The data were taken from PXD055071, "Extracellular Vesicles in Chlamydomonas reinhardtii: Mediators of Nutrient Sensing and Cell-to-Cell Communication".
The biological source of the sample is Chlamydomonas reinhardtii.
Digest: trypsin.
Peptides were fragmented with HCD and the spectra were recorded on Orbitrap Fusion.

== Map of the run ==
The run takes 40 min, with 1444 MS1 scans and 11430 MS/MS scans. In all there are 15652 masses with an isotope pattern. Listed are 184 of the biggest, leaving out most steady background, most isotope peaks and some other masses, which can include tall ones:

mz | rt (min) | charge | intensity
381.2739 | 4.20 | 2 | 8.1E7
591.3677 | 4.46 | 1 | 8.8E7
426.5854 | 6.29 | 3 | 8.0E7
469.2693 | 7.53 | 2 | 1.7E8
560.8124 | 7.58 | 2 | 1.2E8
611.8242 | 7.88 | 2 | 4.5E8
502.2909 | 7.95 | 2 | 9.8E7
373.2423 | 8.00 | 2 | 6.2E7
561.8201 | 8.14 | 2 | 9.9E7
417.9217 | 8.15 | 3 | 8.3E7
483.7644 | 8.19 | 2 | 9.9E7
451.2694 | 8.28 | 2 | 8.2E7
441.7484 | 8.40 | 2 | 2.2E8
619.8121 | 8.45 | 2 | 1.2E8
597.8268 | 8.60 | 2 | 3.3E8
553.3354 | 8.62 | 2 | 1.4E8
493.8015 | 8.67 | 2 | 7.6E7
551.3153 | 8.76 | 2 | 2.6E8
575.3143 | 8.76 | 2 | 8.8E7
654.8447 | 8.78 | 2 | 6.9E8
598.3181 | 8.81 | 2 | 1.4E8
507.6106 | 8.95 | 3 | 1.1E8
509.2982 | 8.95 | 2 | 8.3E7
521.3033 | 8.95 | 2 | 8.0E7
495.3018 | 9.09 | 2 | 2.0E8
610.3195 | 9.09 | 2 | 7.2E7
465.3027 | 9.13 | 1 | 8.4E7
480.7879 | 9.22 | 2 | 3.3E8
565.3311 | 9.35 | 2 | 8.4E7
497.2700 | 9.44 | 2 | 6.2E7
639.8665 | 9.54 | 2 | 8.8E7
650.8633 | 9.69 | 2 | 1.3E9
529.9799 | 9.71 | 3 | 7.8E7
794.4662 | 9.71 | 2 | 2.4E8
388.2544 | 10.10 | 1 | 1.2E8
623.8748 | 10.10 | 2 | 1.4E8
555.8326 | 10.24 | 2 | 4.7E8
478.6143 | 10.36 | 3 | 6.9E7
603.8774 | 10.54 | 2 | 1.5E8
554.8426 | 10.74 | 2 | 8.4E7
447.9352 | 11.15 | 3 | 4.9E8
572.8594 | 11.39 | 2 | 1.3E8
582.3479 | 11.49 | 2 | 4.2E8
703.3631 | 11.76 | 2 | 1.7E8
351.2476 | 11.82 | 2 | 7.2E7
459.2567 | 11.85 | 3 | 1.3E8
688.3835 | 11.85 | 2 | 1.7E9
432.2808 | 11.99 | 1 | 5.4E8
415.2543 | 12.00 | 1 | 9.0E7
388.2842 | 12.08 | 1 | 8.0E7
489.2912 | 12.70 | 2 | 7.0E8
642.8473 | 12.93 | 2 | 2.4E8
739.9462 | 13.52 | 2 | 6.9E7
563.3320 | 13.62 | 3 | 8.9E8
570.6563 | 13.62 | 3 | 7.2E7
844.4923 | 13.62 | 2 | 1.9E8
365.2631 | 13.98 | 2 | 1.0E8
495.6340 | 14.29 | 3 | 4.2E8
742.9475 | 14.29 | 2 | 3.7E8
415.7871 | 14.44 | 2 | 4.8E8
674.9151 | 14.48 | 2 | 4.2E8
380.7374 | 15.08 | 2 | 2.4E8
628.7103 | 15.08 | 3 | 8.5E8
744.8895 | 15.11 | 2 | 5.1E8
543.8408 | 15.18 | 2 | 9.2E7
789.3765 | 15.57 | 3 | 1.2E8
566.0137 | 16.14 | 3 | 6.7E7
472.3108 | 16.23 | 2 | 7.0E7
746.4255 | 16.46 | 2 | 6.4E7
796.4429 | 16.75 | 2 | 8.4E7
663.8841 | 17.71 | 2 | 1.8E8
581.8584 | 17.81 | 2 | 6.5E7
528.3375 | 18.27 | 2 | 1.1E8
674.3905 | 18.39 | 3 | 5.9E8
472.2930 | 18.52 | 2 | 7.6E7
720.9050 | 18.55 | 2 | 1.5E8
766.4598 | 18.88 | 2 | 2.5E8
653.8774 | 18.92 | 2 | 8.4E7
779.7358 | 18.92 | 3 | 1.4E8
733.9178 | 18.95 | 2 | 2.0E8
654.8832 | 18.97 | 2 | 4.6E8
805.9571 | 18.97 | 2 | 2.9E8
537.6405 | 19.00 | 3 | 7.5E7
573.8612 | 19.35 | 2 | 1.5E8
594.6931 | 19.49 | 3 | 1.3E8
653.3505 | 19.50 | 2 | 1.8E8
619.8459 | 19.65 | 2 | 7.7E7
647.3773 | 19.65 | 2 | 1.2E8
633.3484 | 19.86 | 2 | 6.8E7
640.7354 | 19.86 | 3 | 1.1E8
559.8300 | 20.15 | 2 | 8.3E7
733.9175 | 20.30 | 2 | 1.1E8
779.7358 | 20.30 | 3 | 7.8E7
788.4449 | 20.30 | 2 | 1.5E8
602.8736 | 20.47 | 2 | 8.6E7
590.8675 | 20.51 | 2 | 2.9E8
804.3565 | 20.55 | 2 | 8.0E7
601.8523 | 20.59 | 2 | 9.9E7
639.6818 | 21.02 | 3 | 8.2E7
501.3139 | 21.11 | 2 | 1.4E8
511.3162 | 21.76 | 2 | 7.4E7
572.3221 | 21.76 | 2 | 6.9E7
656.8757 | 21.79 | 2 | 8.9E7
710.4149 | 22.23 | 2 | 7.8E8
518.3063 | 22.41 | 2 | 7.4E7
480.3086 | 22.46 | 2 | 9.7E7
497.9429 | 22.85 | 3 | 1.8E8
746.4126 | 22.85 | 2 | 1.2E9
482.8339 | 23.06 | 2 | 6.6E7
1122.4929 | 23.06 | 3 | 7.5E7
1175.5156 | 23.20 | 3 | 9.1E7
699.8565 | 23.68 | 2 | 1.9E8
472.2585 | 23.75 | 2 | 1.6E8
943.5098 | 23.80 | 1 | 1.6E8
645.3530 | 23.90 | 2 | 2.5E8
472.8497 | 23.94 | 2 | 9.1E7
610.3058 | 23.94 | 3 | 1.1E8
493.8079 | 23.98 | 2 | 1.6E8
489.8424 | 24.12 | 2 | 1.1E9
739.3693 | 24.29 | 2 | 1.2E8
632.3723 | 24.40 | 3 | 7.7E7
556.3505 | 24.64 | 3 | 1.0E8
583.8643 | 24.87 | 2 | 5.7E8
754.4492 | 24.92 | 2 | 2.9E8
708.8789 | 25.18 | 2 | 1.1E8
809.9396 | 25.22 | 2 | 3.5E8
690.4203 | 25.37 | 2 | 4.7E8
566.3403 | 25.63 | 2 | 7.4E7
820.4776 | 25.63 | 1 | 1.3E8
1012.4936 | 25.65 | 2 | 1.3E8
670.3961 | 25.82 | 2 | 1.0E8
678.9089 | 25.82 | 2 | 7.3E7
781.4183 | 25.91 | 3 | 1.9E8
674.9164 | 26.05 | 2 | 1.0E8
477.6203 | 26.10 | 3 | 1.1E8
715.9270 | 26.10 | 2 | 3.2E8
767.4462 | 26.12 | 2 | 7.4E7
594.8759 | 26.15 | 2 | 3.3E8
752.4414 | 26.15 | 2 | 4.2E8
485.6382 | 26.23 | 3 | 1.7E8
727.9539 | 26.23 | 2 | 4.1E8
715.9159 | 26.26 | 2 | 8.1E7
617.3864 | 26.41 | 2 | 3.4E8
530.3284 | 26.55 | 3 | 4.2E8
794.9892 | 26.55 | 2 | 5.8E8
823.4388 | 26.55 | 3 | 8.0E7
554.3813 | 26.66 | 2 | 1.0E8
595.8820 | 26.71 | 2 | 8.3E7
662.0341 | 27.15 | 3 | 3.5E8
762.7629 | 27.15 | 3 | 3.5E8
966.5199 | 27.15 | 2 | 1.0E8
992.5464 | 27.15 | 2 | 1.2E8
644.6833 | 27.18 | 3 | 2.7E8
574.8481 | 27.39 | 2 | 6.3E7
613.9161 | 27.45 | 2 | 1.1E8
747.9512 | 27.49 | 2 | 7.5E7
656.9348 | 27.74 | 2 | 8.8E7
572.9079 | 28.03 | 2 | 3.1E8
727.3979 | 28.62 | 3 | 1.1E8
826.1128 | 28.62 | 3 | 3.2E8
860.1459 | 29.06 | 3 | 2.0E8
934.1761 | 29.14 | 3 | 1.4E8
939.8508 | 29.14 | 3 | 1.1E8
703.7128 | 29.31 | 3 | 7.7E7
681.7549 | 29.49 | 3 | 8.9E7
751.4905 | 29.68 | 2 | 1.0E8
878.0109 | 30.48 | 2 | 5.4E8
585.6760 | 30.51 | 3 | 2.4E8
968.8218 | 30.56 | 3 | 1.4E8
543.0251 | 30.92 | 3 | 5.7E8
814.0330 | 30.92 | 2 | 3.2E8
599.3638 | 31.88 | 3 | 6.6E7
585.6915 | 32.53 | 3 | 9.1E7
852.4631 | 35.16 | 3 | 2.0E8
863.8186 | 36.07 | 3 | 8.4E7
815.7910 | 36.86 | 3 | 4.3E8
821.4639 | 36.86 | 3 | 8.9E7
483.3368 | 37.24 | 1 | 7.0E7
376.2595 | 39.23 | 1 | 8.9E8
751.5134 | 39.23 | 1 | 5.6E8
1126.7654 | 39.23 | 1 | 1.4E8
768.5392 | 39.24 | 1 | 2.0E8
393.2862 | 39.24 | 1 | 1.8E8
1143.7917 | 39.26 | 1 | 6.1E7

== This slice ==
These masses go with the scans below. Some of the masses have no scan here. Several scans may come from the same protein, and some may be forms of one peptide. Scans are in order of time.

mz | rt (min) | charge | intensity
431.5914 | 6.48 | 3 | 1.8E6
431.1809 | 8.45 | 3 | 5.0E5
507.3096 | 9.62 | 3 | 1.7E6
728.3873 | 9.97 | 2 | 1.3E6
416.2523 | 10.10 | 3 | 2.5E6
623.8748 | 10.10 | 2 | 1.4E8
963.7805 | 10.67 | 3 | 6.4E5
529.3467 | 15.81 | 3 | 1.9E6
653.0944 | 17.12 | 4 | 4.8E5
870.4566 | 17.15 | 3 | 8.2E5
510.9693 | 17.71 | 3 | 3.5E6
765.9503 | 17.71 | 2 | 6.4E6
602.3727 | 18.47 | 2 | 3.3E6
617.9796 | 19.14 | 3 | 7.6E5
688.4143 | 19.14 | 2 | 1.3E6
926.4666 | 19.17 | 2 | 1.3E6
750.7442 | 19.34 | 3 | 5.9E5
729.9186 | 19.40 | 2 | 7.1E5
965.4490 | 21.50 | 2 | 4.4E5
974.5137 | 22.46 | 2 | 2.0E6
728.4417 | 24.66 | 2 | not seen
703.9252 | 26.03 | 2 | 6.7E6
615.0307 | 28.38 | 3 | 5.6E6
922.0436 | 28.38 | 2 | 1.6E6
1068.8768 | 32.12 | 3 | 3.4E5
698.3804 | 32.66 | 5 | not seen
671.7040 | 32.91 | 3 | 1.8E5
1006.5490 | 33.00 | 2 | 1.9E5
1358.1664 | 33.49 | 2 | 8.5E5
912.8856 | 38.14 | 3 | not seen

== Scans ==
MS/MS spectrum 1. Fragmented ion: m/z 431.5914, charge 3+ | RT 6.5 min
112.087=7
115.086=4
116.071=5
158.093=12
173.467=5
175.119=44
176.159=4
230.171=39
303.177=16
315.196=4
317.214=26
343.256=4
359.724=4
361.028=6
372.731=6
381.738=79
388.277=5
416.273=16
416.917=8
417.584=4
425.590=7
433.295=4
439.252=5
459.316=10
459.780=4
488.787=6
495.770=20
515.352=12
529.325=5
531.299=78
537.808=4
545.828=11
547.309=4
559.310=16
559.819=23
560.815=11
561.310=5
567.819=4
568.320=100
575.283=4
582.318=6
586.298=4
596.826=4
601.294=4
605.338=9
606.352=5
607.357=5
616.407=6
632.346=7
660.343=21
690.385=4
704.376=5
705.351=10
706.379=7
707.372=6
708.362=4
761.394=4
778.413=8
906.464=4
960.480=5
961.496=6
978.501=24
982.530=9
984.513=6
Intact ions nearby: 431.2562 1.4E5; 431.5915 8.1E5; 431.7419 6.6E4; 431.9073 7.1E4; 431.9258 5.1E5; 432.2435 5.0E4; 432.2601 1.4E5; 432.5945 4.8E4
Fragment ions: 175.119 -> y1, 317.214 -> y3++, 381.738 -> y4++, 439.252 -> y5++, 488.787 -> y6++, 416.273 -> b2, 531.299 -> b3, 660.343 -> b4, 761.394 -> b5, 158.093 -> y1-NH3, 515.352 -> y2-NH3, 616.407 -> y3-NH3, 372.731 -> y4-H2O++, 388.277 -> a2, 632.346 -> a4, 425.590 -> p-H2O+++, 459.316 -> internal-TK[TMT6plex], 112.087 -> R-NH3 immonium, 230.171 -> intact tag
ID: [TMT6plex]-SVDETK[TMT6plex]R, confident, 99%
Source protein: Peroxiredoxin (thioredoxin peroxidase, Q9FE86)

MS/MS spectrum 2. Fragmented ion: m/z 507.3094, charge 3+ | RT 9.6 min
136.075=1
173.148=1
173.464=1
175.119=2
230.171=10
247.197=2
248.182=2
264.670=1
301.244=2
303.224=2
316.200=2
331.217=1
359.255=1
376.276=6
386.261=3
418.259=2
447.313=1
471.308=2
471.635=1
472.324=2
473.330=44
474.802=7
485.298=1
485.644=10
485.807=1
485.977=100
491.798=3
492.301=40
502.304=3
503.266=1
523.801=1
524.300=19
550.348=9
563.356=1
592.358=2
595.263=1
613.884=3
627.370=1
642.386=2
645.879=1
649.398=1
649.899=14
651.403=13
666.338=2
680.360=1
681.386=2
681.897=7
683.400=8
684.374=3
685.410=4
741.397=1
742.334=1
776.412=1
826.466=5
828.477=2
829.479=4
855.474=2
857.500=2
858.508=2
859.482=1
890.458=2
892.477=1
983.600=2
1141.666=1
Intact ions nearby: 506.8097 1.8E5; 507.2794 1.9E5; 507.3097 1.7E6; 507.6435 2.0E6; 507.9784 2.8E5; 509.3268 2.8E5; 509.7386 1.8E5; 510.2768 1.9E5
Fragment ions: 376.276 -> y1, 473.330 -> y2, 685.410 -> y4, 331.217 -> b1, 418.259 -> b3++, 524.300 -> b5++, 983.600 -> b5-CH4SO, 303.224 -> a1, 485.977 -> p-CH4SO+++, 230.171 -> intact tag
ID: [TMT6plex]-TM[Oxidation]K[TMT6plex]PDPK[TMT6plex], fairly confident, 90%
Source protein: Peroxiredoxin (thioredoxin peroxidase, Q9FE86)

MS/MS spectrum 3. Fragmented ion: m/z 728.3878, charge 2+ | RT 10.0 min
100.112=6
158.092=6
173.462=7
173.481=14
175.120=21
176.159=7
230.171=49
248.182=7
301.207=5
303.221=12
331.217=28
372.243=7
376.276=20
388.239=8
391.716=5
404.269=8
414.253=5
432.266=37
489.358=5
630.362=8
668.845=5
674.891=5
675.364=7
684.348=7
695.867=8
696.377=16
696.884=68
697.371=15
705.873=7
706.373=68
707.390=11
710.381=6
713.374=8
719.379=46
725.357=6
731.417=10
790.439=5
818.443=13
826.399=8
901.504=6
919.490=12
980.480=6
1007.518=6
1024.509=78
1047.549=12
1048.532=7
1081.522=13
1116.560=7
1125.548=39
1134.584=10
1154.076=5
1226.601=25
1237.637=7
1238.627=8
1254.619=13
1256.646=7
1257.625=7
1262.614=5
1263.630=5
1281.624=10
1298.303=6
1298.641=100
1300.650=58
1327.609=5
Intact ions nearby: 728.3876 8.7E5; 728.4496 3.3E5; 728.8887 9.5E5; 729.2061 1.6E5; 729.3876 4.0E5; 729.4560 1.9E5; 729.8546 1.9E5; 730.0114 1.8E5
Fragment ions: 175.120 -> y1, 725.357 -> y6, 826.399 -> y7, 1024.509 -> y9, 1125.548 -> y10, 331.217 -> b1, 432.266 -> b2, 630.362 -> b4, 731.417 -> b5, 818.443 -> b6, 919.490 -> b7, 1047.549 -> b8, 1134.584 -> b9, 158.092 -> y1-NH3, 414.253 -> b2-H2O, 1116.560 -> b9-H2O, 1263.630 -> b10-H2O, 303.221 -> a1, 404.269 -> a2, 719.379 -> p-H2O++, 230.171 -> intact tag
ID: [TMT6plex]-TTPTTSTQSFR, confident, 99%
Source protein: EGF-like domain-containing protein (CHLRE_12g487950v5, A0A2K3D2B6)

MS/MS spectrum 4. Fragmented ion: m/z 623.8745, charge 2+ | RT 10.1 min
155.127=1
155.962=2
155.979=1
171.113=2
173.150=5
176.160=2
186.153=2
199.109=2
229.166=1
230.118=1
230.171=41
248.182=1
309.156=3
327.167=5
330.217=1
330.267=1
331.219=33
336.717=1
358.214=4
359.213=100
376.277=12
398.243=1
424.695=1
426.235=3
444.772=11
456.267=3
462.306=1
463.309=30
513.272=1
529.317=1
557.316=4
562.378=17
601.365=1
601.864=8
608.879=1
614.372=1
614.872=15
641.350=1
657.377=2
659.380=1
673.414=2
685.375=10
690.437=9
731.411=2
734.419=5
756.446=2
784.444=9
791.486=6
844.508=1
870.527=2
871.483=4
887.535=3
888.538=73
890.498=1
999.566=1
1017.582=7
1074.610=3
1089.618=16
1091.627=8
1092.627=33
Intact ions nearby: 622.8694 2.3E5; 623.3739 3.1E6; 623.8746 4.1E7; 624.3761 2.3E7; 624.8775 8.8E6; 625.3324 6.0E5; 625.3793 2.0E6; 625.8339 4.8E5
Fragment ions: 376.277 -> y1, 463.309 -> y2, 562.378 -> y3, 690.437 -> y4, 791.486 -> y5, 888.538 -> y6, 444.772 -> y6++, 359.213 -> b1, 456.267 -> b2, 557.316 -> b3, 685.375 -> b4, 784.444 -> b5, 871.483 -> b6, 673.414 -> y4-NH3, 336.717 -> y4-H2O++, 870.527 -> y6-H2O, 331.219 -> a1, 529.317 -> a3, 657.377 -> a4, 756.446 -> a5, 614.872 -> p-H2O++, 171.113 -> internal-PT-CO, 199.109 -> internal-PT, 309.156 -> internal-PTQ-H2O, 327.167 -> internal-PTQ, 426.235 -> internal-PTQV, 513.272 -> internal-PTQVS, 230.171 -> intact tag
ID: [TMT6plex]-EPTQVSK[TMT6plex], confident, 99%
Source protein: Uncharacterized protein (CHLRE_02g102050v5, A0A2K3E2D1)

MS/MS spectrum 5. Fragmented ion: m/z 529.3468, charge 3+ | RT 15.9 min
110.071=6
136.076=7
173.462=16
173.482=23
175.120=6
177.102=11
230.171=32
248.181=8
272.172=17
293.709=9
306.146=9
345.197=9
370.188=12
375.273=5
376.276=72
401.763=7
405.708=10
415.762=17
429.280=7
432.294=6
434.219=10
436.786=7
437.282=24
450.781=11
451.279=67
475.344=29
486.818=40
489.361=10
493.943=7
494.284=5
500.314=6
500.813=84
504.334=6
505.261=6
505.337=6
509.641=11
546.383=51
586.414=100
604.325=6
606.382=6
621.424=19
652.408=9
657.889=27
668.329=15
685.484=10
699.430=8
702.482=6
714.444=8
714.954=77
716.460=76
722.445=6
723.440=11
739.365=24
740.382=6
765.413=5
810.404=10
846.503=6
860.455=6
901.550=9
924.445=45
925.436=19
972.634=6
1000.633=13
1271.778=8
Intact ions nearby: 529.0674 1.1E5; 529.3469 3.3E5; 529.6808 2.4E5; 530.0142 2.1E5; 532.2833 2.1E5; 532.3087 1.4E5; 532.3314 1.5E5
Fragment ions: 376.276 -> y1, 489.361 -> y2, 586.414 -> y3, 293.709 -> y3++, 685.484 -> y4, 621.424 -> y7++, 345.197 -> b1, 415.762 -> b3++, 901.550 -> b4, 451.279 -> b4++, 1000.633 -> b5, 500.813 -> b5++, 230.171 -> intact tag
ID: [TMT6plex]-DK[TMT6plex]QAVPLK[TMT6plex], confident, 99%
Source protein: peptidylprolyl isomerase (CHLRE_03g189800v5, A8IRU6)

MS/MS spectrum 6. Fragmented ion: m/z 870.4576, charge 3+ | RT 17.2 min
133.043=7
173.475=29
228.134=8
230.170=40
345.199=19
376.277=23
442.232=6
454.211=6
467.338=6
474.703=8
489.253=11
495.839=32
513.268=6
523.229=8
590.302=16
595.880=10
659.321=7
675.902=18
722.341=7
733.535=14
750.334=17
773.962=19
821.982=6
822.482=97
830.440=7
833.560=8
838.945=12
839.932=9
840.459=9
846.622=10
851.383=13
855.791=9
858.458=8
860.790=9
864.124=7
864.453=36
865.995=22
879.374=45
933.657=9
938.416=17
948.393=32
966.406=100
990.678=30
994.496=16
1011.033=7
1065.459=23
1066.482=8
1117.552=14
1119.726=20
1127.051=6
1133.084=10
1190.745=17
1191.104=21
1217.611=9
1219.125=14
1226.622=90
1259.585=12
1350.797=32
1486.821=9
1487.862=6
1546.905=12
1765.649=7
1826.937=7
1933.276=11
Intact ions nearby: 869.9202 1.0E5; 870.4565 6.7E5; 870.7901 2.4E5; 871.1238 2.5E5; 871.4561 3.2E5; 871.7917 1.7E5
Fragment ions: 376.277 -> y1, 733.535 -> y2, 846.622 -> y3, 933.657 -> y4, 990.678 -> y5, 495.839 -> y5++, 1119.726 -> y6, 1190.745 -> y7, 595.880 -> y7++, 1350.797 -> y8, 675.902 -> y8++, 1546.905 -> y10, 773.962 -> y10++, 822.482 -> y11++, 865.995 -> y12++, 1133.084 -> y17++, 345.199 -> b1, 489.253 -> b3, 590.302 -> b4, 750.334 -> b5, 879.374 -> b6, 966.406 -> b7, 1259.585 -> b10, 1117.552 -> b17++, 948.393 -> b7-H2O, 722.341 -> a5, 851.383 -> a6, 938.416 -> a7, 864.453 -> p-H2O+++, 454.211 -> internal-PPVC[Carbamidomethyl], 133.043 -> C(cam) immonium, 230.170 -> intact tag
ID: [TMT6plex]-DGSTC[Carbamidomethyl]ESPPVC[Carbamidomethyl]AEGSLK[TMT6plex]K[TMT6plex], confident, 99%
Source protein: Uncharacterized protein mtA4 (mtA4, Q6PLP7)

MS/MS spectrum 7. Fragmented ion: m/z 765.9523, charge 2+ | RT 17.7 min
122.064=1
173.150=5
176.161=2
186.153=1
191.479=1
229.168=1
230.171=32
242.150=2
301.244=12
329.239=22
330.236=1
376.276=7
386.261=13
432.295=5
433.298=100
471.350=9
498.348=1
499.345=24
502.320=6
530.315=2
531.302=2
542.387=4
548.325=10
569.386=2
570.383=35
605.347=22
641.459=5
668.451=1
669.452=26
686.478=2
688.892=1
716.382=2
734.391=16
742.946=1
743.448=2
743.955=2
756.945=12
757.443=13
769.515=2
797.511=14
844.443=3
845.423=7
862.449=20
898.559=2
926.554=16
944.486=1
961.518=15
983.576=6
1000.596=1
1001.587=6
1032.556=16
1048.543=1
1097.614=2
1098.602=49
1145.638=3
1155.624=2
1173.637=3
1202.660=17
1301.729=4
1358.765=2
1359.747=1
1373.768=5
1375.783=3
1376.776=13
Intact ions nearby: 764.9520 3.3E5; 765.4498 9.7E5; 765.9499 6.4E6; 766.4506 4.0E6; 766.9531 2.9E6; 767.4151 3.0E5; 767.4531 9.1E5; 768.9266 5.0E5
Fragment ions: 376.276 -> y1, 433.298 -> y2, 548.325 -> y3, 605.347 -> y4, 734.391 -> y5, 862.449 -> y6, 961.518 -> y7, 1032.556 -> y8, 1145.638 -> y9, 1202.660 -> y10, 329.239 -> b1, 386.261 -> b2, 499.345 -> b3, 570.383 -> b4, 669.452 -> b5, 797.511 -> b6, 926.554 -> b7, 983.576 -> b8, 1098.602 -> b9, 1155.624 -> b10, 530.315 -> y3-H2O, 531.302 -> y3-NH3, 716.382 -> y5-H2O, 844.443 -> y6-H2O, 845.423 -> y6-NH3, 944.486 -> y7-NH3, 301.244 -> a1, 471.350 -> a3, 542.387 -> a4, 641.459 -> a5, 769.515 -> a6, 898.559 -> a7, 756.945 -> p-H2O++, 757.443 -> p-NH3++, 242.150 -> internal-GLA, 230.171 -> intact tag
ID: [TMT6plex]-VGLAVQEGN[Deamidated]GK[TMT6plex], confident, 99%
Source protein: Uncharacterized protein (CHLRE_17g734450v5, A8IW44)

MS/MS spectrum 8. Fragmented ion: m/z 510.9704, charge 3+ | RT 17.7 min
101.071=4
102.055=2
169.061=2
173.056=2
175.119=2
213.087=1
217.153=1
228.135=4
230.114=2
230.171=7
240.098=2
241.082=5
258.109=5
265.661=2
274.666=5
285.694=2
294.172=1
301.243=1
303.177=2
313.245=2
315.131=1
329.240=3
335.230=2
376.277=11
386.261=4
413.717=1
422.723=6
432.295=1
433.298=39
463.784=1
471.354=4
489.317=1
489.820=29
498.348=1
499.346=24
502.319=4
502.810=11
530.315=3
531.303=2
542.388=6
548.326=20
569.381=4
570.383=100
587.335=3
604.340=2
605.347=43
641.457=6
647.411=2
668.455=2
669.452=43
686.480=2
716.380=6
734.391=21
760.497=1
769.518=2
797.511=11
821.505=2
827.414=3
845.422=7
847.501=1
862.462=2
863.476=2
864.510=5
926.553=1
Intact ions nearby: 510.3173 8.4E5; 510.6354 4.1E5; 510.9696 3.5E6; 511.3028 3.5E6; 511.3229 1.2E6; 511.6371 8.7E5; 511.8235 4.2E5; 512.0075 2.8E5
Same neutral mass as scan 7, at another charge and at about the same time. Shared peaks include that scan's b5, b6, b7, y1, y2, y3, y4 and y5.
Fragment ions: 376.277 -> y1, 433.298 -> y2, 217.153 -> y2++, 548.326 -> y3, 274.666 -> y3++, 605.347 -> y4, 303.177 -> y4++, 734.391 -> y5, 329.240 -> b1, 386.261 -> b2, 499.346 -> b3, 570.383 -> b4, 669.452 -> b5, 797.511 -> b6, 926.553 -> b7, 530.315 -> y3-H2O, 531.303 -> y3-NH3, 587.335 -> y4-H2O, 716.380 -> y5-H2O, 845.422 -> y6-NH3, 422.723 -> y6-H2O++, 301.243 -> a1, 471.354 -> a3, 542.388 -> a4, 641.457 -> a5, 769.518 -> a6, 173.056 -> internal-GN[Deamidated], 228.135 -> internal-VQ, 230.114 -> internal-QE-CO, 240.098 -> internal-QE-H2O, 258.109 -> internal-QE, 315.131 -> internal-QEG, 101.071 -> Q immonium, 102.055 -> E immonium, 230.171 -> intact tag
ID: [TMT6plex]-VGLAVQEGN[Deamidated]GK[TMT6plex], confident, 99%
Source protein: Uncharacterized protein (CHLRE_17g734450v5, A8IW44)

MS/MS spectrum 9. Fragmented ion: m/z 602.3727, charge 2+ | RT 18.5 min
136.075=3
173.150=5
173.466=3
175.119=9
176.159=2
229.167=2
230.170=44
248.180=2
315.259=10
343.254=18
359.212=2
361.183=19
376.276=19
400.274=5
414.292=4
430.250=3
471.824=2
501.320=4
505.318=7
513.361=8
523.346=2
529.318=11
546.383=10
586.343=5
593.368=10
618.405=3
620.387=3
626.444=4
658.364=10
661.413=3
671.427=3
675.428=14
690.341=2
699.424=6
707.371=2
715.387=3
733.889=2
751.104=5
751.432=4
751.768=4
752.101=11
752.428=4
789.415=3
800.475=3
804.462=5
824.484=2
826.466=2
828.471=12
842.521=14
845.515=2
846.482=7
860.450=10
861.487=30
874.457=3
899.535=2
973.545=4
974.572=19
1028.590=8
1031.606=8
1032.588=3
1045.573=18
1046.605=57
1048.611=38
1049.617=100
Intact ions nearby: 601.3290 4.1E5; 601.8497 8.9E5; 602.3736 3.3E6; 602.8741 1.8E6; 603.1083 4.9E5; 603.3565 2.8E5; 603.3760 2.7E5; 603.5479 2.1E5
Fragment ions: 376.276 -> y1, 505.318 -> y2, 618.405 -> y3, 675.428 -> y4, 804.462 -> y5, 861.487 -> y6, 343.254 -> b1, 400.274 -> b2, 529.318 -> b3, 586.343 -> b4, 699.424 -> b5, 828.471 -> b6, 315.259 -> a1, 501.320 -> a3, 671.427 -> a5, 800.475 -> a6, 593.368 -> p-H2O++, 230.170 -> intact tag
ID: [TMT6plex]-LGEGLEK[TMT6plex], confident, 98%
Source protein: Polyprotein of EF-Ts, chloroplastic (PETs, A8J637)

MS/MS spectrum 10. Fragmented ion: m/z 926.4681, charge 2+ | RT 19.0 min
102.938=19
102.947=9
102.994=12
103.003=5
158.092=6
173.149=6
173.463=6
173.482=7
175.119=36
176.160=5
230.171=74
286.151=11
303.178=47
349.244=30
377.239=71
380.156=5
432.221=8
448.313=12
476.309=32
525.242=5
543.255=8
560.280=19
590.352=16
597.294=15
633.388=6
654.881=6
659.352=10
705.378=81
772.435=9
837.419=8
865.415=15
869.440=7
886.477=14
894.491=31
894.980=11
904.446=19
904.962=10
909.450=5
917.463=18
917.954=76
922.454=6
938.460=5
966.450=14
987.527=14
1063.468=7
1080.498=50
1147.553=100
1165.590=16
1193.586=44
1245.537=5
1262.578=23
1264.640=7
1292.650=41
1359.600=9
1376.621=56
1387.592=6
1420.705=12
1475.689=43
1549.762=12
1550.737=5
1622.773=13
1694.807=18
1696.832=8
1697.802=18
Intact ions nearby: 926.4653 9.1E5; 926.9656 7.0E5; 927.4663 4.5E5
Fragment ions: 175.119 -> y1, 303.178 -> y2, 432.221 -> y3, 560.280 -> y4, 659.352 -> y5, 772.435 -> y6, 886.477 -> y7, 987.527 -> y8, 1147.553 -> y9, 1262.578 -> y10, 1376.621 -> y11, 1475.689 -> y12, 377.239 -> b1, 476.309 -> b2, 590.352 -> b3, 705.378 -> b4, 865.415 -> b5, 966.450 -> b6, 1080.498 -> b7, 1193.586 -> b8, 1292.650 -> b9, 1420.705 -> b10, 1549.762 -> b11, 158.092 -> y1-NH3, 286.151 -> y2-NH3, 543.255 -> y4-NH3, 869.440 -> y7-NH3, 1245.537 -> y10-NH3, 1359.600 -> y11-NH3, 1063.468 -> b7-NH3, 349.244 -> a1, 448.313 -> a2, 837.419 -> a5, 938.460 -> a6, 1165.590 -> a8, 917.463 -> p-H2O++, 917.954 -> p-NH3++, 230.171 -> intact tag
ID: [TMT6plex]-FVNDC[Carbamidomethyl]TNLVQEQR, confident, 99%
Source protein: Uncharacterized protein (CHLRE_09g417200v5, A8J538)

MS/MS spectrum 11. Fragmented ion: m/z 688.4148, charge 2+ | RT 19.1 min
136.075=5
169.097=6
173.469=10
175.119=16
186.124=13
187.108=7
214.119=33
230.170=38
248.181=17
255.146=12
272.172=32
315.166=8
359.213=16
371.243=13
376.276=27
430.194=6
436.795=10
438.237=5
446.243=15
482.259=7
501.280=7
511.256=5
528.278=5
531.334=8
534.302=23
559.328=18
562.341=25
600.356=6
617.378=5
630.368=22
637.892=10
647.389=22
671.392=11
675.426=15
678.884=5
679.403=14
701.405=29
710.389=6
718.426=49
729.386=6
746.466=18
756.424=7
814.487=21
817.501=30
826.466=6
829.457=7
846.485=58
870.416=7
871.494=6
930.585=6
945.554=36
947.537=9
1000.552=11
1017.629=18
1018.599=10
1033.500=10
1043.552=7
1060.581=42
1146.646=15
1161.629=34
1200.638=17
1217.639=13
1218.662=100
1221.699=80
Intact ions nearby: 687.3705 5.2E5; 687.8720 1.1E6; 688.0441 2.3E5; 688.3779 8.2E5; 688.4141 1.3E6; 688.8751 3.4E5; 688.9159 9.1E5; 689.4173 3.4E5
Fragment ions: 376.276 -> y1, 562.341 -> y3, 675.426 -> y4, 746.466 -> y5, 817.501 -> y6, 930.585 -> y7, 1017.629 -> y8, 359.213 -> b1, 446.243 -> b2, 559.328 -> b3, 630.368 -> b4, 701.405 -> b5, 814.487 -> b6, 1000.552 -> b8, 531.334 -> a3, 679.403 -> p-H2O++, 230.170 -> intact tag
ID: [TMT6plex]-ESIAAIGEK[TMT6plex], confident, 99%
Source protein: Polyprotein of EF-Ts, chloroplastic (PETs, A8J637)

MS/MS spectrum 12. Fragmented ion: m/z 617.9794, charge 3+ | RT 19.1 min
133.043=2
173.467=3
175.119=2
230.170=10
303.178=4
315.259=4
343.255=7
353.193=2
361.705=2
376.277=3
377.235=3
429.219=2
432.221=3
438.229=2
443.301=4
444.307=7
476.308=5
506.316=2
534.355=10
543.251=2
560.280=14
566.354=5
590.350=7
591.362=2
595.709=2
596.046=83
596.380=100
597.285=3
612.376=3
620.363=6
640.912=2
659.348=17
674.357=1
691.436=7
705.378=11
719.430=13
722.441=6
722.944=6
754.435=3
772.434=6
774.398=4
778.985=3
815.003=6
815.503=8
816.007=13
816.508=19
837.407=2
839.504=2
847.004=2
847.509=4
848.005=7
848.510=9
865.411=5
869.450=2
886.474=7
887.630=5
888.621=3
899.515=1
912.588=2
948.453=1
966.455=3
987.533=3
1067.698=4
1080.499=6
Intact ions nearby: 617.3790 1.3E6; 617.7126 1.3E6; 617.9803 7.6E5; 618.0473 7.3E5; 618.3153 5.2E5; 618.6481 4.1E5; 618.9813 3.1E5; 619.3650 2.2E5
The same neutral mass as scan 10, at another charge and at about the same time. The peaks in common include scan 10's b7, y1, y2, y3, y4, y5, y6 and y7.
Fragment ions: 175.119 -> y1, 303.178 -> y2, 432.221 -> y3, 560.280 -> y4, 659.348 -> y5, 772.434 -> y6, 886.474 -> y7, 377.235 -> b1, 476.308 -> b2, 590.350 -> b3, 705.378 -> b4, 865.411 -> b5, 966.455 -> b6, 1080.499 -> b7, 543.251 -> y4-NH3, 869.450 -> y7-NH3, 948.453 -> b6-H2O, 133.043 -> C(cam) immonium, 230.170 -> intact tag
ID: [TMT6plex]-FVNDC[Carbamidomethyl]TNLVQEQR, confident, 99%
Source protein: Uncharacterized protein (CHLRE_09g417200v5, A8J538)

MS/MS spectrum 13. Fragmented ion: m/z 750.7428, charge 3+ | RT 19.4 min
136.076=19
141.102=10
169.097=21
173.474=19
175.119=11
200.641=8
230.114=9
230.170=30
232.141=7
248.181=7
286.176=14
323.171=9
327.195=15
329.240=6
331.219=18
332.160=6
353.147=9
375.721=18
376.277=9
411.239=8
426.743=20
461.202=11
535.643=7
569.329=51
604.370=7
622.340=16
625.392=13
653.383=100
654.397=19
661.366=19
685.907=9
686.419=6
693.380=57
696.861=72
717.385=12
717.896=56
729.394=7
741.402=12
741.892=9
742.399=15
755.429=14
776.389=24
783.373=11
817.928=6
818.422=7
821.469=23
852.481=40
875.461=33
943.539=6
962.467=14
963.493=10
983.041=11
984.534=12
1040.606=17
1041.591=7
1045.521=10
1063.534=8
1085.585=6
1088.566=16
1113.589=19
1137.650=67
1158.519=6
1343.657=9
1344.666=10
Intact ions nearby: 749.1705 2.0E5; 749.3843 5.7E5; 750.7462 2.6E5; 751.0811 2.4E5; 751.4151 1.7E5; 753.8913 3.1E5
Fragment ions: 286.176 -> y3, 943.539 -> y7, 1040.606 -> y8, 1137.650 -> y9, 569.329 -> y9++, 331.219 -> b1, 653.383 -> b4, 821.469 -> b6, 984.534 -> b7, 1113.589 -> b8, 983.041 -> b14++, 741.892 -> y12-H2O++, 742.399 -> y12-NH3++, 852.481 -> b12-H2O++, 625.392 -> a4, 1085.585 -> a8, 323.171 -> internal-PPQ, 332.160 -> internal-PAY, 461.202 -> internal-PAYE, 755.429 -> internal-PK[TMT6plex]GQD, 136.076 -> Y immonium, 230.170 -> intact tag
ID: [TMT6plex]-TPPQPAYEPPK[TMT6plex]GQDPAV, confident, 99%
Source protein: Uncharacterized protein (CHLRE_16g685700v5, A8ISB6)

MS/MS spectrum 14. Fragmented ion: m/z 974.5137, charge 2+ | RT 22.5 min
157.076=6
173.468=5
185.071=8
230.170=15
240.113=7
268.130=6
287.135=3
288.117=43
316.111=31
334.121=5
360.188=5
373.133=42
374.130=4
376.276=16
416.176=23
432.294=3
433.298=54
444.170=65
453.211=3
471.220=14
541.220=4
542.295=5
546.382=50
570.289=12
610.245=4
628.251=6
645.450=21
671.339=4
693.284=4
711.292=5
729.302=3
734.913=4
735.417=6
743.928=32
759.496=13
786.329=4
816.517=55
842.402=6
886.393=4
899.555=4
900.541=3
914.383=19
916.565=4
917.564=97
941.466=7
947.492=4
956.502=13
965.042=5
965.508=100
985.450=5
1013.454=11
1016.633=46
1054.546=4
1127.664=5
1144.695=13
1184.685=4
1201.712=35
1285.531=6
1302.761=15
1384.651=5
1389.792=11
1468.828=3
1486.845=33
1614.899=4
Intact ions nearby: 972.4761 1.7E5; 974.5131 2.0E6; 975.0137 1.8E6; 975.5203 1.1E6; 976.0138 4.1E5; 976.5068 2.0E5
Fragment ions: 376.276 -> y1, 433.298 -> y2, 546.382 -> y3, 645.450 -> y4, 759.496 -> y5, 816.517 -> y6, 917.564 -> y7, 1016.633 -> y8, 1144.695 -> y9, 1201.712 -> y10, 1302.761 -> y11, 1389.792 -> y12, 1486.845 -> y13, 743.928 -> y13++, 1614.899 -> y15, 334.121 -> b2, 899.555 -> y7-H2O, 900.541 -> y7-NH3, 1127.664 -> y9-NH3, 1184.685 -> y10-NH3, 1468.828 -> y13-H2O, 735.417 -> y13-NH3++, 316.111 -> b2-H2O, 373.133 -> b3-H2O, 444.170 -> b4-H2O, 541.220 -> b5-H2O, 628.251 -> b6-H2O, 729.302 -> b7-H2O, 786.329 -> b8-H2O, 914.383 -> b9-H2O, 1013.454 -> b10-H2O, 965.508 -> p-H2O++, 287.135 -> internal-TGQ, 471.220 -> internal-PSTGQ, 570.289 -> internal-PSTGQV, 230.170 -> intact tag
ID: WM[Oxidation]GAPSTGQVTGNVLGK[TMT6plex], tentative, 60%; W[Oxidation]MGAPSTGQVTGNVLGK[TMT6plex], tentative, 40%
These differ only in where the modification sits.
Source protein: Uncharacterized protein (CHLRE_02g102050v5, A0A2K3E2D1)

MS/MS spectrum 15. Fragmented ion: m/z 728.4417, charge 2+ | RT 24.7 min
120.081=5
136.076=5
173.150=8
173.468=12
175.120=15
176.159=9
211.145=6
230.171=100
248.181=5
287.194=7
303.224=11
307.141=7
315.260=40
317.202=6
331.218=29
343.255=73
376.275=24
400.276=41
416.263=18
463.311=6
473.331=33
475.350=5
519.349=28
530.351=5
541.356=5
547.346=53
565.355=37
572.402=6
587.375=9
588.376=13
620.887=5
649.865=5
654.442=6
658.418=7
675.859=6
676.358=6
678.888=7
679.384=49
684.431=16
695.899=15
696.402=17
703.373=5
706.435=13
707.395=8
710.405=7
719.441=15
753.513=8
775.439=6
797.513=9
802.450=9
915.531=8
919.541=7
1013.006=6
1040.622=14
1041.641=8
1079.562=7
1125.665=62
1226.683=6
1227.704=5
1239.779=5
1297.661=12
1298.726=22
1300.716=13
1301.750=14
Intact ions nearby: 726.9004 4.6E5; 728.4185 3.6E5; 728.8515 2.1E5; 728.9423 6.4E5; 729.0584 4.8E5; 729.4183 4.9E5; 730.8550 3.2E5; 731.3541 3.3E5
Fragment ions: 175.120 -> y1, 416.263 -> y4, 703.373 -> y7, 802.450 -> y8, 915.531 -> y9, 1125.665 -> y11, 331.218 -> b1, 541.356 -> b3, 654.442 -> b4, 753.513 -> b5, 1040.622 -> b8, 303.224 -> a1, 400.276 -> a2, 719.441 -> p-H2O++, 230.171 -> intact tag
ID: [TMT6plex]-TPILVATDVAAR, confident, 99%
Source protein: RNA helicase (CHLRE_01g021600v5, A0A2K3E652)

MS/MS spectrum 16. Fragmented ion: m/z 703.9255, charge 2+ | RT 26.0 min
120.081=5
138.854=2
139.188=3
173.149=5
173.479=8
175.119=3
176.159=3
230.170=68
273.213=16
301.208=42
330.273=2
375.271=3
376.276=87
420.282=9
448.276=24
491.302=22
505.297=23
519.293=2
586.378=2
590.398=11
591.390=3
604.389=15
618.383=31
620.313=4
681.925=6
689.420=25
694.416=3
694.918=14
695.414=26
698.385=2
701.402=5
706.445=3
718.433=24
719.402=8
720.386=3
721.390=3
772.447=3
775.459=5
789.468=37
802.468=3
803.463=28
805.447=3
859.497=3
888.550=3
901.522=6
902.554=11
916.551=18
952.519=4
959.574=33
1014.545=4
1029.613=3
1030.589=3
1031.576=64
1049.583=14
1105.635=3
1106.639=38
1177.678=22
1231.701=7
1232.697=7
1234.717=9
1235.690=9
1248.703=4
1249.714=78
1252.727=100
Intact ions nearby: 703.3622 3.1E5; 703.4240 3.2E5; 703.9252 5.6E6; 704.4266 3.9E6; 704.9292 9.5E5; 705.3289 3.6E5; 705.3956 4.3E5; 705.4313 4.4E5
Fragment ions: 376.276 -> y1, 491.302 -> y2, 604.389 -> y3, 718.433 -> y4, 789.468 -> y5, 902.554 -> y6, 959.574 -> y7, 1106.639 -> y8, 301.208 -> b1, 448.276 -> b2, 505.297 -> b3, 618.383 -> b4, 689.420 -> b5, 803.463 -> b6, 916.551 -> b7, 1031.576 -> b8, 586.378 -> y3-H2O, 701.402 -> y4-NH3, 772.447 -> y5-NH3, 1014.545 -> b8-NH3, 273.213 -> a1, 420.282 -> a2, 888.550 -> a7, 694.918 -> p-H2O++, 695.414 -> p-NH3++, 120.081 -> F immonium, 230.170 -> intact tag
ID: [TMT6plex]-AFGLANIDK[TMT6plex], confident, 99%
Source protein: peptidylprolyl isomerase (CHLRE_03g189800v5, A8IRU6)

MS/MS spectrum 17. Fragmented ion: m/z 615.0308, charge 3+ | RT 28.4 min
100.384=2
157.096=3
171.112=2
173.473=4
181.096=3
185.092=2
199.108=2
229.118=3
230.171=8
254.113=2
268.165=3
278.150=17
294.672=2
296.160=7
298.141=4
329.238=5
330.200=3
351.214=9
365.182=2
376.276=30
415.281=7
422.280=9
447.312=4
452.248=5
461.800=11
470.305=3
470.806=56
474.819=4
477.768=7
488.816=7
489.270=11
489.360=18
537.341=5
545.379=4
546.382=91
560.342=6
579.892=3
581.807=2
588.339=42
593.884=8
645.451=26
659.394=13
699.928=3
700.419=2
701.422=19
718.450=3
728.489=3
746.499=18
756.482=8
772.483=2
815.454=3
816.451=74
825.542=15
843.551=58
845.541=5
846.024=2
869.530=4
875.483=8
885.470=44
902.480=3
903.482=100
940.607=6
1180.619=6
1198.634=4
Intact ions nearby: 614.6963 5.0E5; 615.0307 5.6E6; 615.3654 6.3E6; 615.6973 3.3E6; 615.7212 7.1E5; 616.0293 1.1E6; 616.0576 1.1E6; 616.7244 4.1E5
Fragment ions: 376.276 -> y1, 489.360 -> y2, 546.382 -> y3, 645.451 -> y4, 746.499 -> y5, 843.551 -> y6, 422.280 -> y6++, 940.607 -> y7, 470.806 -> y7++, 329.238 -> b1, 489.270 -> b2, 588.339 -> b3, 701.422 -> b4, 816.451 -> b5, 903.482 -> b6, 1198.634 -> b9, 728.489 -> y5-H2O, 825.542 -> y6-H2O, 461.800 -> y7-H2O++, 885.470 -> b6-H2O, 1180.619 -> b9-H2O, 560.342 -> a3, 875.483 -> a6, 157.096 -> internal-VG, 171.112 -> internal-GL, 181.096 -> internal-PT-H2O, 185.092 -> internal-SP, 199.108 -> internal-PT, 229.118 -> internal-LD, 278.150 -> internal-PPT-H2O, 296.160 -> internal-PPT, 452.248 -> internal-PPTVG, 230.171 -> intact tag
ID: [TMT6plex]-VC[Carbamidomethyl]VLDSPPTVGLK[TMT6plex], confident, 99%
Source protein: Uncharacterized protein (CHLRE_12g532850v5, A0A2K3D4Y6)

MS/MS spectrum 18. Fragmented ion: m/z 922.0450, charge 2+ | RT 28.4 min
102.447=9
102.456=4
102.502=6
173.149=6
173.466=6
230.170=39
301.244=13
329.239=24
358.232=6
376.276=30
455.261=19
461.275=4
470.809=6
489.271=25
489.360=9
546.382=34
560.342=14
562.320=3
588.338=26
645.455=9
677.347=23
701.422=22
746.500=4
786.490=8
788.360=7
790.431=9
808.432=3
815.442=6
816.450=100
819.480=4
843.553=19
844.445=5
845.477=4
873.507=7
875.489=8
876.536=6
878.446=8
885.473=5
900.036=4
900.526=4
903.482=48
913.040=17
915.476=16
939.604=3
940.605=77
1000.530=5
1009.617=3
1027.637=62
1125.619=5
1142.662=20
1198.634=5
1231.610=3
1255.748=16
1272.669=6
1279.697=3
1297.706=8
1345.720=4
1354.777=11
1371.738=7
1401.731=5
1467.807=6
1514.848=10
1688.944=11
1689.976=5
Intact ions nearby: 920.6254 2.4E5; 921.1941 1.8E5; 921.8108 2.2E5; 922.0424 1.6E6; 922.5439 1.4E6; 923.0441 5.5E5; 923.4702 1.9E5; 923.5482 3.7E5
The same neutral mass as scan 17, in a different charge state and at about the same time. Shared peaks include scan 17's y1, y2, y3, y4, y5, y6, y7 and y7++.
Fragment ions: 376.276 -> y1, 489.360 -> y2, 546.382 -> y3, 645.455 -> y4, 746.500 -> y5, 843.553 -> y6, 940.605 -> y7, 470.809 -> y7++, 1027.637 -> y8, 1142.662 -> y9, 1255.748 -> y10, 1514.848 -> y12, 329.239 -> b1, 489.271 -> b2, 588.338 -> b3, 701.422 -> b4, 816.450 -> b5, 903.482 -> b6, 1000.530 -> b7, 1198.634 -> b9, 1297.706 -> b10, 1467.807 -> b12, 1009.617 -> y8-H2O, 885.473 -> b6-H2O, 1279.697 -> b10-H2O, 301.244 -> a1, 461.275 -> a2, 560.342 -> a3, 875.489 -> a6, 913.040 -> p-H2O++, 230.170 -> intact tag
ID: [TMT6plex]-VC[Carbamidomethyl]VLDSPPTVGLK[TMT6plex], confident, 99%
Source protein: Uncharacterized protein (CHLRE_12g532850v5, A0A2K3D4Y6)

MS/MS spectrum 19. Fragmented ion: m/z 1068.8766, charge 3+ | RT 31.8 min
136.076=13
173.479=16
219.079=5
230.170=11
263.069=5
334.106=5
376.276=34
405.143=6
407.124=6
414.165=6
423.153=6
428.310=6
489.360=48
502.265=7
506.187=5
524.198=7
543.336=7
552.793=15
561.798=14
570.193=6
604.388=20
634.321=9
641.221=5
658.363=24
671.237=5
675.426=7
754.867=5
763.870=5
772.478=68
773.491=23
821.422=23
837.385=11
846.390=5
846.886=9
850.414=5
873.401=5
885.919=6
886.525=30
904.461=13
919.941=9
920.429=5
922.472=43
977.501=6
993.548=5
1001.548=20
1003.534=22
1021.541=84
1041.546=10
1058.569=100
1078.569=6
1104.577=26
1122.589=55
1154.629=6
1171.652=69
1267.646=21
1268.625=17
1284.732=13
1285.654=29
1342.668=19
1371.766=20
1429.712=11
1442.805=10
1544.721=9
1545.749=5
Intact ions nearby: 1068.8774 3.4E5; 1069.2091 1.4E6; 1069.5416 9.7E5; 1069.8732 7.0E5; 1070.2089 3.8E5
Fragment ions: 376.276 -> y1, 489.360 -> y2, 604.388 -> y3, 675.426 -> y4, 772.478 -> y5, 886.525 -> y6, 1001.548 -> y7, 1058.569 -> y8, 1171.652 -> y9, 1284.732 -> y10, 1371.766 -> y11, 1442.805 -> y12, 428.310 -> b2, 543.336 -> b3, 658.363 -> b4, 821.422 -> b5, 922.472 -> b6, 1021.541 -> b7, 1122.589 -> b8, 1285.654 -> b9, 1342.668 -> b10, 1429.712 -> b11, 1544.721 -> b12, 1041.546 -> y8-NH3, 1154.629 -> y9-NH3, 904.461 -> b6-H2O, 1003.534 -> b7-H2O, 1104.577 -> b8-H2O, 1267.646 -> b9-H2O, 993.548 -> a7, 219.079 -> internal-M[Oxidation]A, 263.069 -> internal-DM[Oxidation], 334.106 -> internal-DM[Oxidation]A, 405.143 -> internal-DM[Oxidation]AA, 407.124 -> internal-GSDM[Oxidation], 423.153 -> internal-YGSD, 136.076 -> Y immonium, 230.170 -> intact tag
ID: [TMT6plex]-VVDDYTVTYGSDM[Oxidation]AASIIGDNPADLK[TMT6plex], confident, 99%
Source protein: Uncharacterized protein (CHLRE_02g102050v5, A0A2K3E2D1)

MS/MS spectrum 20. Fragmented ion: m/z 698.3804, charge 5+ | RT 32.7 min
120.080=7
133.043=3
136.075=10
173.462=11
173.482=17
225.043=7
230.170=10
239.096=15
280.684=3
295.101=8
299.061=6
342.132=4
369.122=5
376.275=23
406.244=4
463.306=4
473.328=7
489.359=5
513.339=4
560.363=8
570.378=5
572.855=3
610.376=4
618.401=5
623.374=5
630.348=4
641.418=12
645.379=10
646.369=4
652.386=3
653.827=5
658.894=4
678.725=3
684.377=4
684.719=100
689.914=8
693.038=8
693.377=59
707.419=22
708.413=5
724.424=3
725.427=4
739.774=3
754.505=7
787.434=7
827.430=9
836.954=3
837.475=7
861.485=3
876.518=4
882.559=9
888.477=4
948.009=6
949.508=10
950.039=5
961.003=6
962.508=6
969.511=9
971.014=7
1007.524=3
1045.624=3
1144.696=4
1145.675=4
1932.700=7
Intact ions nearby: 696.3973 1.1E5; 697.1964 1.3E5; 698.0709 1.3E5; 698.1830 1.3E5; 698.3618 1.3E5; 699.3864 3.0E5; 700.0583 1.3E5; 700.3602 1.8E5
Fragment ions: 376.275 -> y1, 645.379 -> y4, 623.374 -> y7++, 658.894 -> y8++, 707.419 -> y9++, 787.434 -> y10++, 836.954 -> y11++, 1007.524 -> y14++, 949.508 -> y21+++, 570.378 -> b3, 641.418 -> b4, 754.505 -> b5, 882.559 -> b6, 1045.624 -> b7, 1144.696 -> b8, 342.132 -> internal-PDE, 133.043 -> C(cam) immonium, 136.075 -> Y immonium, 230.170 -> intact tag
ID: [TMT6plex]-VLQAIQYVQSNPDEVC[Carbamidomethyl]PAGWK[TMT6plex]PGDK[TMT6plex] at M+1, confident, 98%
Source protein: Peroxiredoxin (thioredoxin peroxidase, Q9FE86)

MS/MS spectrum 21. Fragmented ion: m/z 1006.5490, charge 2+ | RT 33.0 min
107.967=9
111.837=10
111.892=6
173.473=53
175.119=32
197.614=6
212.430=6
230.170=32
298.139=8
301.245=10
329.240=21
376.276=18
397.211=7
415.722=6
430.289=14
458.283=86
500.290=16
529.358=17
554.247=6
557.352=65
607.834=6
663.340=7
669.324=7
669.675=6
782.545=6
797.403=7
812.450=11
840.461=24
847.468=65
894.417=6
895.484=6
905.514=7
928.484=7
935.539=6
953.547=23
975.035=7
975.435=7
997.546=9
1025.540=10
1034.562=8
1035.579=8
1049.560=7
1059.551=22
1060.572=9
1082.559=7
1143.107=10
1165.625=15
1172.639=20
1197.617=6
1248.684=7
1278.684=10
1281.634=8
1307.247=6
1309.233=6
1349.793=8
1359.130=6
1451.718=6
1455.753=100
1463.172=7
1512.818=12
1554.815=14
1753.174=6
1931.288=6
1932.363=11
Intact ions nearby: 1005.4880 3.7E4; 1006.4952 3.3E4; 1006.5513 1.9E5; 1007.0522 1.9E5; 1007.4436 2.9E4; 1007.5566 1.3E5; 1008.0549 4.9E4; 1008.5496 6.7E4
Fragment ions: 175.119 -> y1, 500.290 -> y4, 847.468 -> y7, 1059.551 -> y9, 1172.639 -> y10, 1455.753 -> y13, 1554.815 -> y14, 329.240 -> b1, 458.283 -> b2, 557.352 -> b3, 840.461 -> b6, 953.547 -> b7, 1165.625 -> b9, 1512.818 -> b12, 935.539 -> b7-H2O, 301.245 -> a1, 430.289 -> a2, 529.358 -> a3, 997.546 -> p-H2O++, 397.211 -> internal-PGEL, 230.170 -> intact tag
ID: [TMT6plex]-VEVPGELPDLAYPLDR, confident, 99%
Source protein: peptidylprolyl isomerase (CHLRE_02g095122v5, A0A2K3E1T2)

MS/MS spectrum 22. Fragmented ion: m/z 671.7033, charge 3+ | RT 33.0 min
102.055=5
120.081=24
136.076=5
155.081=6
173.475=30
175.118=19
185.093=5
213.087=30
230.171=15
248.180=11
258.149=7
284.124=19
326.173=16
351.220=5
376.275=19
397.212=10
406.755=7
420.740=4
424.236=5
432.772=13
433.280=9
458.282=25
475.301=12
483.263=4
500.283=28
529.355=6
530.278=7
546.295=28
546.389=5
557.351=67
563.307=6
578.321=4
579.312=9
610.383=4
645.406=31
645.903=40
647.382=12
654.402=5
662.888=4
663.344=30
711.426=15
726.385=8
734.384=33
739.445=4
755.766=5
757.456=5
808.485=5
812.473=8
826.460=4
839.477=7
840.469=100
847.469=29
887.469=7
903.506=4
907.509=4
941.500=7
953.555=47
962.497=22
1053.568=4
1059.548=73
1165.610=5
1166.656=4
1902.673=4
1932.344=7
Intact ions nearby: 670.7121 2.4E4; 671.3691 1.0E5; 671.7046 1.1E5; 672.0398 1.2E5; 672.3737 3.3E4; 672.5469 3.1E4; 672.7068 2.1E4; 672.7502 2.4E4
Fragment ions: 175.118 -> y1, 500.283 -> y4, 663.344 -> y5, 734.384 -> y6, 847.469 -> y7, 424.236 -> y7++, 962.497 -> y8, 1059.548 -> y9, 530.278 -> y9++, 458.282 -> b2, 557.351 -> b3, 654.402 -> b4, 711.426 -> b5, 840.469 -> b6, 953.555 -> b7, 483.263 -> y4-NH3, 529.355 -> a3, 812.473 -> a6, 155.081 -> internal-PG, 185.093 -> internal-PD-CO, 213.087 -> internal-PD, 284.124 -> internal-PGE, 326.173 -> internal-EVP, 102.055 -> E immonium, 136.076 -> Y immonium, 230.171 -> intact tag
ID: [TMT6plex]-VEVPGELPDLAYPLDR at M+1, confident, 99%
Source protein: peptidylprolyl isomerase (CHLRE_02g095122v5, A0A2K3E1T2)

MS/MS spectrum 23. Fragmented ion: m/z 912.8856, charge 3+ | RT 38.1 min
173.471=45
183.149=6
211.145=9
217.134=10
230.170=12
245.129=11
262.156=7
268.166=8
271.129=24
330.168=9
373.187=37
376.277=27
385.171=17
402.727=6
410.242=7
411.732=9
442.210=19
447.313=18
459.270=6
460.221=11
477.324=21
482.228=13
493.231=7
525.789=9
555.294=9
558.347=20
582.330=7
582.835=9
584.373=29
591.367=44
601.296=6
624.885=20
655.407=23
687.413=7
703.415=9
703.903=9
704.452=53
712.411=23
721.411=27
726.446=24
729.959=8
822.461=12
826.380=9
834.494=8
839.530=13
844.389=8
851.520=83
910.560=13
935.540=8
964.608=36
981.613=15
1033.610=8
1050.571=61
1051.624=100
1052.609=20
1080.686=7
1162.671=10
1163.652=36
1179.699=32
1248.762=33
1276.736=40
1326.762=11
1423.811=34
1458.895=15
Fragment ions: 376.277 -> y1, 447.313 -> y2, 584.373 -> y3, 655.407 -> y4, 726.446 -> y5, 839.530 -> y6, 910.560 -> y7, 981.613 -> y8, 1080.686 -> y9, 1248.762 -> y11, 624.885 -> y11++, 1458.895 -> y13, 729.959 -> y13++, 558.347 -> b4, 721.411 -> b5, 822.461 -> b6, 935.540 -> b7, 1050.571 -> b8, 1163.652 -> b9, 1276.736 -> b10, 268.166 -> internal-PAV, 330.168 -> internal-TLD, 410.242 -> internal-PAVAA, 493.231 -> internal-YTLD, 230.170 -> intact tag
ID: [TMT6plex]-SGAIYTLDLLPLPAVAALAAHAK[TMT6plex] at M+2, confident, 99%
Source protein: Uncharacterized protein (CHLRE_09g417200v5, A8J538)

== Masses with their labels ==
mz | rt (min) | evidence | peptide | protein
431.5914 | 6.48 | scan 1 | [TMT6plex]-SVDETK[TMT6plex]R | thioredoxin peroxidase
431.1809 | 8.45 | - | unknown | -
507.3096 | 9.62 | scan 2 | [TMT6plex]-TM[Oxidation]K[TMT6plex]PDPK[TMT6plex] | thioredoxin peroxidase
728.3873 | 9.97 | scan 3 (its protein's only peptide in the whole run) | [TMT6plex]-TTPTTSTQSFR | EGF-like domain-containing protein (A0A2K3D2B6) (rests on one peptide)
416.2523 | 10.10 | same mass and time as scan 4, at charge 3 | [TMT6plex]-EPTQVSK[TMT6plex] | Uncharacterized protein (A0A2K3E2D1)
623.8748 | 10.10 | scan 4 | [TMT6plex]-EPTQVSK[TMT6plex] | Uncharacterized protein (A0A2K3E2D1)
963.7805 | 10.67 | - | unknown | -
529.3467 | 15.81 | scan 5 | [TMT6plex]-DK[TMT6plex]QAVPLK[TMT6plex] | peptidylprolyl isomerase (A8IRU6)
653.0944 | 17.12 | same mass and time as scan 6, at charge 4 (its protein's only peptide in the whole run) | [TMT6plex]-DGSTC[Carbamidomethyl]ESPPVC[Carbamidomethyl]AEGSLK[TMT6plex]K[TMT6plex] | mtA4 (rests on one peptide)
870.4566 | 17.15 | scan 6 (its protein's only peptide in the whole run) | [TMT6plex]-DGSTC[Carbamidomethyl]ESPPVC[Carbamidomethyl]AEGSLK[TMT6plex]K[TMT6plex] | mtA4 (rests on one peptide)
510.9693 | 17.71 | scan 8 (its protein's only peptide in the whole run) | [TMT6plex]-VGLAVQEGN[Deamidated]GK[TMT6plex] | Uncharacterized protein (A8IW44) (rests on one peptide)
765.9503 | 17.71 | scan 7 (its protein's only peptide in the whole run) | [TMT6plex]-VGLAVQEGN[Deamidated]GK[TMT6plex] | Uncharacterized protein (A8IW44) (rests on one peptide)
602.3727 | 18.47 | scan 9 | [TMT6plex]-LGEGLEK[TMT6plex] | PETs
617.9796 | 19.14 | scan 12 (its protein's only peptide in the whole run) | [TMT6plex]-FVNDC[Carbamidomethyl]TNLVQEQR | Uncharacterized protein (A8J538) (rests on one peptide)
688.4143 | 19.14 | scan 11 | [TMT6plex]-ESIAAIGEK[TMT6plex] | PETs
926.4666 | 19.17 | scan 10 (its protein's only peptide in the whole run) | [TMT6plex]-FVNDC[Carbamidomethyl]TNLVQEQR | Uncharacterized protein (A8J538) (rests on one peptide)
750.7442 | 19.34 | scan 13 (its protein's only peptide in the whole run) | [TMT6plex]-TPPQPAYEPPK[TMT6plex]GQDPAV | Uncharacterized protein (A8ISB6) (rests on one peptide)
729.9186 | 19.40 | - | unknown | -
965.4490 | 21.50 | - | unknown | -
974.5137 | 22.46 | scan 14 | WM[Oxidation]GAPSTGQVTGNVLGK[TMT6plex] (site uncertain) | Uncharacterized protein (A0A2K3E2D1)
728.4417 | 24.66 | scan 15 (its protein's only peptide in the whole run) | [TMT6plex]-TPILVATDVAAR | RNA helicase (A0A2K3E652) (rests on one peptide)
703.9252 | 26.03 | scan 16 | [TMT6plex]-AFGLANIDK[TMT6plex] | peptidylprolyl isomerase (A8IRU6)
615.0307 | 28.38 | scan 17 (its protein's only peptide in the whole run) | [TMT6plex]-VC[Carbamidomethyl]VLDSPPTVGLK[TMT6plex] | Uncharacterized protein (A0A2K3D4Y6) (rests on one peptide)
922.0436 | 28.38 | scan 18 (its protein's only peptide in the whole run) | [TMT6plex]-VC[Carbamidomethyl]VLDSPPTVGLK[TMT6plex] | Uncharacterized protein (A0A2K3D4Y6) (rests on one peptide)
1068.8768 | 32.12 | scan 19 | [TMT6plex]-VVDDYTVTYGSDM[Oxidation]AASIIGDNPADLK[TMT6plex] | Uncharacterized protein (A0A2K3E2D1)
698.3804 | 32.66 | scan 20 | [TMT6plex]-VLQAIQYVQSNPDEVC[Carbamidomethyl]PAGWK[TMT6plex]PGDK[TMT6plex] at M+1 | thioredoxin peroxidase
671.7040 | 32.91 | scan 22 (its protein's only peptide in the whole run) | [TMT6plex]-VEVPGELPDLAYPLDR at M+1 | peptidylprolyl isomerase (A0A2K3E1T2) (rests on one peptide)
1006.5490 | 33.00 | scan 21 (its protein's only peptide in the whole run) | [TMT6plex]-VEVPGELPDLAYPLDR | peptidylprolyl isomerase (A0A2K3E1T2) (rests on one peptide)
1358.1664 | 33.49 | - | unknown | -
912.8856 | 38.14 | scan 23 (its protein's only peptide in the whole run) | [TMT6plex]-SGAIYTLDLLPLPAVAALAAHAK[TMT6plex] at M+2 | Uncharacterized protein (A8J538) (rests on one peptide)

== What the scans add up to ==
- Scans 1, 2 and 20: 3 peptides of Peroxiredoxin (thioredoxin peroxidase, Q9FE86). These scans cover residues 188-226 of its 235 residues.
- Scans 4, 14 and 19: 3 peptides of Uncharacterized protein (CHLRE_02g102050v5, A0A2K3E2D1). These scans cover residues 423-448, 744-750 and 769-785 of its 883 residues.
- Scans 5 and 16: 2 peptides of peptidylprolyl isomerase (CHLRE_03g189800v5, A8IRU6). These scans cover residues 151-159 and 175-182 of its 413 residues.
- Scans 9 and 11: 2 peptides of Polyprotein of EF-Ts, chloroplastic (PETs, A8J637). These scans cover residues 752-758 and 972-980 of its 1013 residues.
- Scans 10, 12 and 23: 2 peptides of Uncharacterized protein (CHLRE_09g417200v5, A8J538). These scans cover residues 42-54 and 239-261 of its 420 residues.